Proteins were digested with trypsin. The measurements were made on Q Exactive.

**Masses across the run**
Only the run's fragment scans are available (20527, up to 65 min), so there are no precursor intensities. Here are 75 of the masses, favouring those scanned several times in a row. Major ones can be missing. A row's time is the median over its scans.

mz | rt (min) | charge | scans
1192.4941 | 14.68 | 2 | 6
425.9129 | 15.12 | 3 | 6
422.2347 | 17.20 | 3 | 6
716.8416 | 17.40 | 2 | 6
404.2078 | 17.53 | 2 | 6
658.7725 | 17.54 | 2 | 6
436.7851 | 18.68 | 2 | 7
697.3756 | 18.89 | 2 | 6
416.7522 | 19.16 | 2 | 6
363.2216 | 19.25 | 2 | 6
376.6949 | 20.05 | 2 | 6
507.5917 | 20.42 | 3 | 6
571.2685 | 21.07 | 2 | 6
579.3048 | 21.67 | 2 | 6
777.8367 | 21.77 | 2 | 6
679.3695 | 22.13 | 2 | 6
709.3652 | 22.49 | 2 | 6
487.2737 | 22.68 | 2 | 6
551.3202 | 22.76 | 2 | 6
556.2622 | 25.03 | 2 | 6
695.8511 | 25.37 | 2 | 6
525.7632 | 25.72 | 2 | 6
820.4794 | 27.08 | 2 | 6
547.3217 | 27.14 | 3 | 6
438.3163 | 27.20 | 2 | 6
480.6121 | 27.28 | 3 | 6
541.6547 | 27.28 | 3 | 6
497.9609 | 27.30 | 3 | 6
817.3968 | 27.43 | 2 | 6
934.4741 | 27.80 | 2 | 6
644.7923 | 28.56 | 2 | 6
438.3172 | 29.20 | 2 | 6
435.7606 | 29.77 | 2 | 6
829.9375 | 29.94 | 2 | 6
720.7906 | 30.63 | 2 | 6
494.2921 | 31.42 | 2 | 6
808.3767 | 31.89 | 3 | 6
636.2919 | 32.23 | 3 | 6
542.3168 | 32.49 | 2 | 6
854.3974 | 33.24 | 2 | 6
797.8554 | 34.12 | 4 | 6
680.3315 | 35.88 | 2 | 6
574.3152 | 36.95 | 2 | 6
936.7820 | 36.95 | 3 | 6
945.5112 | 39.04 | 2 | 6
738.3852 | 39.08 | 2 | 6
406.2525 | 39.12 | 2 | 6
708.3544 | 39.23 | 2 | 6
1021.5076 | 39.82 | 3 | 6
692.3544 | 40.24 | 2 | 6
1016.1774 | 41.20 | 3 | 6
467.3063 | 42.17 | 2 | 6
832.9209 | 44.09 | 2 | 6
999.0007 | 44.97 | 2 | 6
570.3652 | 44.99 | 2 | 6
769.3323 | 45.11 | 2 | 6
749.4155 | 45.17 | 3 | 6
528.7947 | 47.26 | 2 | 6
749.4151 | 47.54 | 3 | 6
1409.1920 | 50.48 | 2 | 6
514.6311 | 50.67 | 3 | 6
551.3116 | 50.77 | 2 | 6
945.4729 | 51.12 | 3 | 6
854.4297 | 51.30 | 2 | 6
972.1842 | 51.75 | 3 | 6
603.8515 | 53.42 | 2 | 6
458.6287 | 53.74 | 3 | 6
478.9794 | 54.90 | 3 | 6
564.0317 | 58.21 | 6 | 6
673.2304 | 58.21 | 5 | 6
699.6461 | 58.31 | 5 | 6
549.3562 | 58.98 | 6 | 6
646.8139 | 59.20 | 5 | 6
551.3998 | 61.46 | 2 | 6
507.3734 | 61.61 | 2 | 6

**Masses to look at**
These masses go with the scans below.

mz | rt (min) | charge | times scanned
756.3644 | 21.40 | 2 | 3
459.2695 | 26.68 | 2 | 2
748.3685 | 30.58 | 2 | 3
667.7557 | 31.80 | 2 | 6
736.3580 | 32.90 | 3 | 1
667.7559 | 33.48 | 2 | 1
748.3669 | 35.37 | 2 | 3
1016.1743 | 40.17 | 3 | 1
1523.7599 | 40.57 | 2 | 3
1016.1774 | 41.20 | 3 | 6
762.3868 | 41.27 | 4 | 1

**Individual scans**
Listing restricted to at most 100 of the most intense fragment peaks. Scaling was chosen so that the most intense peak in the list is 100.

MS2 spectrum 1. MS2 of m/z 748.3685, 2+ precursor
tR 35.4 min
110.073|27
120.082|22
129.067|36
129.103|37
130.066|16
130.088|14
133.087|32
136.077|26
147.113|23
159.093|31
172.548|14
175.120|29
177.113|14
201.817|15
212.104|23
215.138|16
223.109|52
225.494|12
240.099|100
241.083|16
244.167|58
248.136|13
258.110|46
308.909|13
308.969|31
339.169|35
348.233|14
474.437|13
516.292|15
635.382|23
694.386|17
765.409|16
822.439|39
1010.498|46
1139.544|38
Sequences that fit:
#1 EQVEGMGASLM(ox)SIK, probability 99%
Fragment annotation: 147.11: y(1); 694.39: y(6); 765.41: y(7); 822.44: y(8); 1010.50: y(10); 1139.54: y(11); 258.11: b(2); 129.10: y(1)-H2O; 130.09: y(1)-NH3; 240.10: b(2)-H2O; 241.08: b(2)-NH3; 339.17: b(3)-H2O; 129.07: GA internal

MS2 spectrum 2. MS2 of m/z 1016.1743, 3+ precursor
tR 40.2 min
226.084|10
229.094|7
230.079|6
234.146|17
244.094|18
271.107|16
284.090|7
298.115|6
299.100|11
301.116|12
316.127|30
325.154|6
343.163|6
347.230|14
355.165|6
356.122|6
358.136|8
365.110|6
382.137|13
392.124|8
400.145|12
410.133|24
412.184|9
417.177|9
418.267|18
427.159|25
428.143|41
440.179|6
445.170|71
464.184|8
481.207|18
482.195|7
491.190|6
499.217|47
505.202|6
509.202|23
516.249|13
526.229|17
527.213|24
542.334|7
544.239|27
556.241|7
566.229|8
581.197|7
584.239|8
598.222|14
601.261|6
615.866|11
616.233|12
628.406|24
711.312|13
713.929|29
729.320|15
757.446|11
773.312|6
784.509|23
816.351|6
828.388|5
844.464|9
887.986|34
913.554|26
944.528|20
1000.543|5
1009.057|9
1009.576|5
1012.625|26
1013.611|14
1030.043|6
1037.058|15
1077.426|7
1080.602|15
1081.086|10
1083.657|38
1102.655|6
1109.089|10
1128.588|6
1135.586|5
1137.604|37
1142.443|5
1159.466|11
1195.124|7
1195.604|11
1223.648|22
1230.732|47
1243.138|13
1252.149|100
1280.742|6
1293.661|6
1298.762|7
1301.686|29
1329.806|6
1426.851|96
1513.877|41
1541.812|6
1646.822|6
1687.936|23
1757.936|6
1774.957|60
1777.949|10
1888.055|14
Sequences that fit:
#1 SGGNEIGGDGGSGQISC(cam)SPVFAVERPIALSK, probability 99%
Fragment annotation: 234.15: y(2); 347.23: y(3); 418.27: y(4); 628.41: y(6); 784.51: y(7); 913.55: y(8); 1012.63: y(9); 1083.66: y(10); 542.33: y(10)^2; 1230.73: y(11); 615.87: y(11)^2; 1329.81: y(12); 1426.85: y(13); 713.93: y(13)^2; 1513.88: y(14); 757.45: y(14)^2; 1301.69: y(26)^2; 316.13: b(4); 445.17: b(5); 298.12: b(4)-H2O; 299.10: b(4)-NH3; 427.16: b(5)-H2O; 428.14: b(5)-NH3; 417.18: a(5); 229.09: GGN internal; 230.08: GGD internal; 301.12: GNE internal; 343.16: IGGD internal; 358.14: GGNE internal

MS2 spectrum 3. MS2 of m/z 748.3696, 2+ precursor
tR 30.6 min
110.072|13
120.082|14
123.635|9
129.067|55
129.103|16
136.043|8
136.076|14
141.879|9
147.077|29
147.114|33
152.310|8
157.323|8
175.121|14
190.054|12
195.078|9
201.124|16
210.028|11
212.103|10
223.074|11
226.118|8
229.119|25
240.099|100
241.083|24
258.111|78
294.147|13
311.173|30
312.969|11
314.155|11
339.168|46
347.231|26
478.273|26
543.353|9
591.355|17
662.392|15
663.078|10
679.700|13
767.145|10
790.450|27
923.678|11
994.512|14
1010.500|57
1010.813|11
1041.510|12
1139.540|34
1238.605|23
Same precursor as scan 1, but 5 min earlier. A modification may sit on another residue here, which would move the fragments between the two sites. The peaks in common include that scan's b(2), y(1), y(10) and y(11).
Sequences that fit:
#1 EQVEGM(ox)GASLMSIK, probability 98%
Fragment annotation: 147.11: y(1); 347.23: y(3); 478.27: y(4); 591.36: y(5); 1010.50: y(10); 1139.54: y(11); 1238.61: y(12); 258.11: b(2); 129.10: y(1)-H2O; 240.10: b(2)-H2O; 241.08: b(2)-NH3; 339.17: b(3)-H2O; 129.07: GA internal; 201.12: SL internal; 229.12: VE internal

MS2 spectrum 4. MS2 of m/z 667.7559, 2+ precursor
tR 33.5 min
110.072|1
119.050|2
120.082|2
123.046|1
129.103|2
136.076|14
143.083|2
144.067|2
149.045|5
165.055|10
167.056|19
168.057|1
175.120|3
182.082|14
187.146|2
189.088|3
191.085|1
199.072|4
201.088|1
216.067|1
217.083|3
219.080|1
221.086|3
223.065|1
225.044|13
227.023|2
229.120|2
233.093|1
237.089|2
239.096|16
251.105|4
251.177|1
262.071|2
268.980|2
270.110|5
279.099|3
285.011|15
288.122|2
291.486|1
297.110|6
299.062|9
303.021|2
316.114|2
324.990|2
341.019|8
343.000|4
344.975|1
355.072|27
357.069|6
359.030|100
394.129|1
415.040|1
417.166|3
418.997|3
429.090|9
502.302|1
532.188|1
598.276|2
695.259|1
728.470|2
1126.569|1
Sequences that fit:
#1 DTAEDYDDLDY, probability 99%
Fragment annotation: 182.08: y(1); 297.11: y(2); 217.08: b(2); 288.12: b(3); 417.17: b(4); 532.19: b(5); 695.26: b(6); 279.10: y(2)-H2O; 199.07: b(2)-H2O; 270.11: b(3)-H2O; 189.09: a(2); 136.08: imm Y

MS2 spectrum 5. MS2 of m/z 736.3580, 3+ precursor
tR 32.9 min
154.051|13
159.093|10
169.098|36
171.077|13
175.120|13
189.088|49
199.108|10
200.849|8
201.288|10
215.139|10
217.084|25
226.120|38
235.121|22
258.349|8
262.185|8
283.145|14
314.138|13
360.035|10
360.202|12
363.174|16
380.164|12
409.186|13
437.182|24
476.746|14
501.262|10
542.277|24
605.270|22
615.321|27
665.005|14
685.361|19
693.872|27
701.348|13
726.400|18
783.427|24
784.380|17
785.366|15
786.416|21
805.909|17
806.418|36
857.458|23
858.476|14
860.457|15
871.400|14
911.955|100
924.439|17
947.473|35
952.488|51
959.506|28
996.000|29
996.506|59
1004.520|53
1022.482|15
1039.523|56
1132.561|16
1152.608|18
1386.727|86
Sequences that fit:
#1 SEPAPDSHPHLSPEALGYFR, probability 90%
Fragment annotation: 175.12: y(1); 542.28: y(4); 726.40: y(6); 952.49: y(8); 1039.52: y(9); 1152.61: y(10); 1386.73: y(12); 693.87: y(12)^2; 805.91: y(14)^2; 911.96: y(16)^2; 947.47: y(17)^2; 996.00: y(18)^2; 217.08: b(2); 314.14: b(3); 685.36: y(12)-NH3^2; 189.09: a(2); 169.10: PA internal; 235.12: HP internal; 437.18: PDSH internal; 605.27: PAPDSH internal; 996.51: y(18)^2 M+1
Probably mixed in: ELPQFATGENLPR [z=2] - 615.32: b(5); 786.42: y(7); 857.46: y(8); 1004.52: y(9)

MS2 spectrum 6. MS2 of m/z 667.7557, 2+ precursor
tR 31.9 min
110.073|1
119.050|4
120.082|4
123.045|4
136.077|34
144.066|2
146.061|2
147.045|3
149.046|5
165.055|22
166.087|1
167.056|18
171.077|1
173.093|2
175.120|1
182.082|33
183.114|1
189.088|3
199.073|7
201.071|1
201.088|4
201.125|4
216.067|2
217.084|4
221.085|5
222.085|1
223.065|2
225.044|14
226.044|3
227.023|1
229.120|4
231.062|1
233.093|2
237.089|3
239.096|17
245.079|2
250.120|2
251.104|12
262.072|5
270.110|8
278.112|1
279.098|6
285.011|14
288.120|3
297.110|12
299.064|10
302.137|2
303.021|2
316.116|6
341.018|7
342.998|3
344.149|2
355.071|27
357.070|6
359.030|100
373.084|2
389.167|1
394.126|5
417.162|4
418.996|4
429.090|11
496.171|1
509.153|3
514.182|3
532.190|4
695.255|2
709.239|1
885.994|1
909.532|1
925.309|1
Same precursor as scan 4, but 2 min earlier. Recurring here: that scan's b(2), b(3), b(4), b(5), b(6), y(1) and y(2).
Sequences that fit:
#1 DTAEDYDDLDY, probability 99%
Fragment annotation: 182.08: y(1); 297.11: y(2); 217.08: b(2); 288.12: b(3); 417.16: b(4); 532.19: b(5); 695.26: b(6); 925.31: b(8); 279.10: y(2)-H2O; 199.07: b(2)-H2O; 270.11: b(3)-H2O; 514.18: b(5)-H2O; 189.09: a(2); 389.17: a(4); 302.14: TAE internal; 316.12: AED internal; 344.15: DDL internal; 394.13: DYD internal; 509.15: DYDD internal; 136.08: imm Y

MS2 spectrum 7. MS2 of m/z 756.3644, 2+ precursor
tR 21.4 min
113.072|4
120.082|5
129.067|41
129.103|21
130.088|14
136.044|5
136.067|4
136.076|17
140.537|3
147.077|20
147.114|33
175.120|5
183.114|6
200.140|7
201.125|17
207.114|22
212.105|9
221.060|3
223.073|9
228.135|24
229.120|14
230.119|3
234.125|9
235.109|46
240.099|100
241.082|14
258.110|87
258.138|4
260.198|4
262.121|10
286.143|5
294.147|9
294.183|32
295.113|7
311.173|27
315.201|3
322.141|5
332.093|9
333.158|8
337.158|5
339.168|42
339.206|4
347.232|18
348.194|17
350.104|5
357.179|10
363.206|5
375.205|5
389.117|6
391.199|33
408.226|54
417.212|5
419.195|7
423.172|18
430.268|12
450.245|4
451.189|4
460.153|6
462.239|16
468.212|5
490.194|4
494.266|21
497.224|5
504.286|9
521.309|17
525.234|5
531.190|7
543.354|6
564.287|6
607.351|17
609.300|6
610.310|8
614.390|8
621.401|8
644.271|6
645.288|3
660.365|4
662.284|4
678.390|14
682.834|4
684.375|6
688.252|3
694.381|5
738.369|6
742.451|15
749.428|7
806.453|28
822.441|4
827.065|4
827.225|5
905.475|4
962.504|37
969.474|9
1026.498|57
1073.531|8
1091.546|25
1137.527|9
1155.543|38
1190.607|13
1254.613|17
Relative to scan 3, this peptide measures about 15.99 Da heavier. Recurring here: scan 3's b(2), y(1) and y(3). Shifted by that mass: scan 3's y(4) to 494.27, y(5) to 607.35, y(10) to 1026.50, y(11) to 1155.54, y(12) to 1254.61.
Sequences that fit:
#1 EQVEGM(ox)GASLM(ox)SIK, probability 99%
Fragment annotation: 147.11: y(1); 260.20: y(2); 347.23: y(3); 494.27: y(4); 607.35: y(5); 694.38: y(6); 822.44: y(8); 969.47: y(9); 1026.50: y(10); 1155.54: y(11); 1254.61: y(12); 258.11: b(2); 357.18: b(3); 129.10: y(1)-H2O; 130.09: y(1)-NH3; 430.27: y(4)-CH4SO; 543.35: y(5)-CH4SO; 905.48: y(9)-CH4SO; 962.50: y(10)-CH4SO; 1091.55: y(11)-CH4SO; 1137.53: y(11)-H2O; 1190.61: y(12)-CH4SO; 682.83: y(13)-H2O^2; 240.10: b(2)-H2O; 241.08: b(2)-NH3; 339.17: b(3)-H2O; 468.21: b(4)-H2O; 525.23: b(5)-H2O; 286.14: VEG internal; 419.20: ASLM(ox) internal

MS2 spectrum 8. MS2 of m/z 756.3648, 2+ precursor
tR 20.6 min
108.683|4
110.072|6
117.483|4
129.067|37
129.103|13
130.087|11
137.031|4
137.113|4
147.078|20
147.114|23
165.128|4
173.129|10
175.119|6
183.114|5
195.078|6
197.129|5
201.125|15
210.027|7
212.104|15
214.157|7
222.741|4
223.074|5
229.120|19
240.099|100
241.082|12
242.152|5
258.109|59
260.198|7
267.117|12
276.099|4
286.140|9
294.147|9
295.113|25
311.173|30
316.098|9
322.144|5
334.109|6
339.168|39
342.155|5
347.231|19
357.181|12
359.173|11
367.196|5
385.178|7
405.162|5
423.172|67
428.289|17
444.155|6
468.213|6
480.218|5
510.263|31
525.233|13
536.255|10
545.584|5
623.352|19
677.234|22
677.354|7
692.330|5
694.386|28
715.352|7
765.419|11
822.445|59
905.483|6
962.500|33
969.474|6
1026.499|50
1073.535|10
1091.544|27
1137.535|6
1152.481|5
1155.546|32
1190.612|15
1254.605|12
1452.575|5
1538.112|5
The same precursor as scan 7. Shared peaks include that scan's y(2), y(3), y(6), y(8), y(9), y(10), y(11) and y(12).
Sequences that fit:
#1 EQVEGM(ox)GASLM(ox)SIK, probability 99%
Fragment annotation: 147.11: y(1); 260.20: y(2); 347.23: y(3); 694.39: y(6); 765.42: y(7); 822.45: y(8); 969.47: y(9); 1026.50: y(10); 1155.55: y(11); 1254.61: y(12); 258.11: b(2); 357.18: b(3); 129.10: y(1)-H2O; 130.09: y(1)-NH3; 677.35: y(6)-NH3; 905.48: y(9)-CH4SO; 962.50: y(10)-CH4SO; 1091.54: y(11)-CH4SO; 1137.54: y(11)-H2O; 1190.61: y(12)-CH4SO; 240.10: b(2)-H2O; 241.08: b(2)-NH3; 339.17: b(3)-H2O; 468.21: b(4)-H2O; 525.23: b(5)-H2O; 129.07: GA internal; 173.13: SL-CO internal; 183.11: SL-H2O internal; 201.13: SL internal; 229.12: VE internal; 286.14: VEG internal; 316.10: EGM(ox)-H2O internal; 334.11: EGM(ox) internal

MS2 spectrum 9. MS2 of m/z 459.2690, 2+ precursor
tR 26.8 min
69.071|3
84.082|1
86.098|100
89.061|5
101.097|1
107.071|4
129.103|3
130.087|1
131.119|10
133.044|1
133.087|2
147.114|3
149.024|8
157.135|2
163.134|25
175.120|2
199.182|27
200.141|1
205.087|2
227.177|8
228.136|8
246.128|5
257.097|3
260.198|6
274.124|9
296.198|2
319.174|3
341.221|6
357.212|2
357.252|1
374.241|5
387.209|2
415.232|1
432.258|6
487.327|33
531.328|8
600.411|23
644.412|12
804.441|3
Sequences that fit:
#1 LC(cam)LVIGSR, probability 99%
Fragment annotation: 175.12: y(1); 319.17: y(3); 432.26: y(4); 531.33: y(5); 644.41: y(6); 804.44: y(7); 274.12: b(2); 387.21: b(3); 415.23: y(4)-NH3; 246.13: a(2); 357.21: VIGS internal; 86.10: imm L/I; 133.04: imm C(cam)

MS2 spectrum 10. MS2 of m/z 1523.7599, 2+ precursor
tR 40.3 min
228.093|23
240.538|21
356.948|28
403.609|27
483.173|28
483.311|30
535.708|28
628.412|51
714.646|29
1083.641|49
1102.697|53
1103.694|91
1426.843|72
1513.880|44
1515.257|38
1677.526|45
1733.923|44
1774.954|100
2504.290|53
The same neutral mass as scan 2, at another charge and at about the same time. Shared peaks include that scan's y(6), y(10), y(13) and y(14).
Sequences that fit:
#1 SGGNEIGGDGGSGQISC(cam)SPVFAVERPIALSK, probability 60%
Fragment annotation: 628.41: y(6); 1083.64: y(10); 1426.84: y(13); 1513.88: y(14); 1515.26: p-NH3^2

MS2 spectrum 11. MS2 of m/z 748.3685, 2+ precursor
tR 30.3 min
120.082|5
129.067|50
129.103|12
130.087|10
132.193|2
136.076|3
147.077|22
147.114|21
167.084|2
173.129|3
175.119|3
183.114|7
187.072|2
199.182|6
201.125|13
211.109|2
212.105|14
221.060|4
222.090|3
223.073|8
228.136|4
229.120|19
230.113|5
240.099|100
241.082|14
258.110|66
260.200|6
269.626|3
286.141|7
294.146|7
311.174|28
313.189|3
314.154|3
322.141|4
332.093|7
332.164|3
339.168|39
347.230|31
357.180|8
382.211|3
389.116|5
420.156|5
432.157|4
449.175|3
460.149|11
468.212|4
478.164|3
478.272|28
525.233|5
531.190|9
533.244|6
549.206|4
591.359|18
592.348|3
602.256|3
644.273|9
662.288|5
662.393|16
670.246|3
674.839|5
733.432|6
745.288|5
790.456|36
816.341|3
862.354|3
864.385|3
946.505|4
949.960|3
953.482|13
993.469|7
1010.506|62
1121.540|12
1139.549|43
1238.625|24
Same precursor as scan 1, but 5 min earlier. A modification may sit on another residue here, which would move the fragments between the two sites. Recurring here: that scan's b(2), y(1), y(10) and y(11).
Sequences that fit:
#1 EQVEGM(ox)GASLMSIK, probability 95%
Fragment annotation: 147.11: y(1); 260.20: y(2); 347.23: y(3); 478.27: y(4); 591.36: y(5); 953.48: y(9); 1010.51: y(10); 1139.55: y(11); 1238.63: y(12); 258.11: b(2); 357.18: b(3); 129.10: y(1)-H2O; 130.09: y(1)-NH3; 946.51: y(10)-CH4SO; 1121.54: y(11)-H2O; 674.84: y(13)-H2O^2; 240.10: b(2)-H2O; 241.08: b(2)-NH3; 339.17: b(3)-H2O; 468.21: b(4)-H2O; 525.23: b(5)-H2O; 230.11: a(2); 129.07: GA internal; 173.13: SL-CO internal; 183.11: SL-H2O internal; 187.07: EG internal; 201.13: SL internal; 211.11: VE-H2O internal; 228.14: QV internal; 229.12: VE internal; 286.14: VEG internal; 314.15: SLM-H2O internal; 332.16: SLM internal

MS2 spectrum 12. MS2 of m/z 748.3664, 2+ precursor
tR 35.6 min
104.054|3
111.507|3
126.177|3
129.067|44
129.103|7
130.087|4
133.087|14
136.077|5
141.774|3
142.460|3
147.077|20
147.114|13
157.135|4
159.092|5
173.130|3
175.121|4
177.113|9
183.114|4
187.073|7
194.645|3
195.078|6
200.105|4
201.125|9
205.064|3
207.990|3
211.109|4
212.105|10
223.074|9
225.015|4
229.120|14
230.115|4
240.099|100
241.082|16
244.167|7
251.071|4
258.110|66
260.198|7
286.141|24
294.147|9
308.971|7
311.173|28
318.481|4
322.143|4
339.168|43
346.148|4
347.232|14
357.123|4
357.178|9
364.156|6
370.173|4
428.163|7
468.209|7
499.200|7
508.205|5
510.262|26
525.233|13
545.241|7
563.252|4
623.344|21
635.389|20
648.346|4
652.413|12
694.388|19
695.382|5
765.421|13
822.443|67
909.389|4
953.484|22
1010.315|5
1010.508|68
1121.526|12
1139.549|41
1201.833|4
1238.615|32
Same precursor as scan 1 and at about the same time. Shared peaks include that scan's b(2), y(1), y(6), y(7), y(8), y(10) and y(11).
Sequences that fit:
#1 EQVEGMGASLM(ox)SIK, probability 99%
Fragment annotation: 147.11: y(1); 260.20: y(2); 347.23: y(3); 694.39: y(6); 765.42: y(7); 822.44: y(8); 953.48: y(9); 1010.51: y(10); 1139.55: y(11); 1238.62: y(12); 258.11: b(2); 357.18: b(3); 129.10: y(1)-H2O; 130.09: y(1)-NH3; 240.10: b(2)-H2O; 241.08: b(2)-NH3; 339.17: b(3)-H2O; 468.21: b(4)-H2O; 525.23: b(5)-H2O; 230.12: a(2); 129.07: GA internal; 173.13: SL-CO internal; 183.11: SL-H2O internal; 187.07: EG internal; 201.13: SL internal; 211.11: VE-H2O internal; 229.12: VE internal; 286.14: VEG internal; 104.05: imm M

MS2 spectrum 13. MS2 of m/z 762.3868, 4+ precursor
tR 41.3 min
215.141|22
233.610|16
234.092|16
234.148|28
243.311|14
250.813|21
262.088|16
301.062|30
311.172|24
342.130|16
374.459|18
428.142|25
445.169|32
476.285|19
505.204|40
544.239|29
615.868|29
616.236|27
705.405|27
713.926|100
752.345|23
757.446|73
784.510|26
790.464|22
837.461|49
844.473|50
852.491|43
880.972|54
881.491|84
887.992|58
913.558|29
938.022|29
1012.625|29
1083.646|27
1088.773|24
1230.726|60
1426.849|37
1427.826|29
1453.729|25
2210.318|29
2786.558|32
Same neutral mass as scan 2, in a different charge state. The peaks in common include scan 2's y(8), y(9), y(10), y(11), y(11)^2, y(13), y(13)^2 and y(14)^2.
Sequences that fit:
#1 SGGNEIGGDGGSGQISC(cam)SPVFAVERPIALSK, probability 90%
Fragment annotation: 234.15: y(2); 784.51: y(7); 913.56: y(8); 1012.63: y(9); 1083.65: y(10); 1230.73: y(11); 615.87: y(11)^2; 1426.85: y(13); 713.93: y(13)^2; 476.29: y(13)^3; 757.45: y(14)^2; 837.46: y(15)^2; 880.97: y(16)^2; 445.17: b(5); 705.41: y(13)-NH3^2; 428.14: b(5)-NH3

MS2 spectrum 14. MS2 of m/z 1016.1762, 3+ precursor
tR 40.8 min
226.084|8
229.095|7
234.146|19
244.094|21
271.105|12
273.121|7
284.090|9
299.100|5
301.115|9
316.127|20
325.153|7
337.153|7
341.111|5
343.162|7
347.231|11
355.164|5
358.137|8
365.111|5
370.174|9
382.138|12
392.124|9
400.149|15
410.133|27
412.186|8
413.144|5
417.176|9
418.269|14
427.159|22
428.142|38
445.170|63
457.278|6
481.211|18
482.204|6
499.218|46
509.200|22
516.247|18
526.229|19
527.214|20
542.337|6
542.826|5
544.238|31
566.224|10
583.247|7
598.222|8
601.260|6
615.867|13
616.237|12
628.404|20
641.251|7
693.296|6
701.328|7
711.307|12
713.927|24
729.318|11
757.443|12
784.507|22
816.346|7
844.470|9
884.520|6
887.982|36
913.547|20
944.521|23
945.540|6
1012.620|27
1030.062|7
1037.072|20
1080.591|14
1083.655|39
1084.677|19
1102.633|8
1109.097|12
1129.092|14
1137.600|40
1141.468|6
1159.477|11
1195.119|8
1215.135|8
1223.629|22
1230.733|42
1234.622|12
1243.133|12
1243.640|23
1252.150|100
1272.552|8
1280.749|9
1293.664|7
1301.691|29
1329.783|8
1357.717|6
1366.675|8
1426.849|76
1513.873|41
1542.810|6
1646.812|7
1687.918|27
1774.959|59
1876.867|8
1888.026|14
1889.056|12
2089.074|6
The same precursor as scan 2. The peaks in common include that scan's y(11), y(11)^2, y(12), y(13), y(13)^2, y(14), y(14)^2 and y(26)^2.
Sequences that fit:
#1 SGGNEIGGDGGSGQISC(cam)SPVFAVERPIALSK, probability 99%
Fragment annotation: 234.15: y(2); 347.23: y(3); 418.27: y(4); 628.40: y(6); 784.51: y(7); 913.55: y(8); 457.28: y(8)^2; 1012.62: y(9); 1083.66: y(10); 542.34: y(10)^2; 1230.73: y(11); 615.87: y(11)^2; 1329.78: y(12); 1426.85: y(13); 713.93: y(13)^2; 1513.87: y(14); 757.44: y(14)^2; 1030.06: y(19)^2; 1301.69: y(26)^2; 316.13: b(4); 445.17: b(5); 299.10: b(4)-NH3; 427.16: b(5)-H2O; 428.14: b(5)-NH3; 417.18: a(5); 229.10: GGN internal; 273.12: SGQ internal; 301.12: GNE internal; 343.16: IGGD internal; 358.14: GGNE internal

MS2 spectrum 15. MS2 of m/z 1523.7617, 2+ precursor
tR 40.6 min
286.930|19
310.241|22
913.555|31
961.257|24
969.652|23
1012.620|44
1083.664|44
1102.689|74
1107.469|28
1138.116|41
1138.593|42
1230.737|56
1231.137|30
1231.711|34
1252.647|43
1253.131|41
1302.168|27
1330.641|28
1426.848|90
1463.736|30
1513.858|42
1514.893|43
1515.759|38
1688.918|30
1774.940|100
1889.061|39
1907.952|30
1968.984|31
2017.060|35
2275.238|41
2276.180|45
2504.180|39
The same neutral mass as scan 14, in a different charge state and at about the same time. Shared peaks include that scan's y(8), y(9), y(10), y(11), y(13) and y(14).
Sequences that fit:
#1 SGGNEIGGDGGSGQISC(cam)SPVFAVERPIALSK, probability 60%
Fragment annotation: 913.56: y(8); 1012.62: y(9); 1083.66: y(10); 1230.74: y(11); 1426.85: y(13); 1513.86: y(14)

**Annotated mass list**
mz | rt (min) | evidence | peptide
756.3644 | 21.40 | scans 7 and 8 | EQVEGM(ox)GASLM(ox)SIK
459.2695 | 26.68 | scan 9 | LC(cam)LVIGSR
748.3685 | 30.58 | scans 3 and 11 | EQVEGM(ox)GASLMSIK
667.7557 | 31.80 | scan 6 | DTAEDYDDLDY
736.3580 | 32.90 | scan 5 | SEPAPDSHPHLSPEALGYFR
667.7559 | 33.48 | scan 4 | DTAEDYDDLDY
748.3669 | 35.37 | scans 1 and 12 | EQVEGMGASLM(ox)SIK
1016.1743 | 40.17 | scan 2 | SGGNEIGGDGGSGQISC(cam)SPVFAVERPIALSK
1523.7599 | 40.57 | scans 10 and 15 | SGGNEIGGDGGSGQISC(cam)SPVFAVERPIALSK (uncertain)
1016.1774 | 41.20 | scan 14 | SGGNEIGGDGGSGQISC(cam)SPVFAVERPIALSK
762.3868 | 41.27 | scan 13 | SGGNEIGGDGGSGQISC(cam)SPVFAVERPIALSK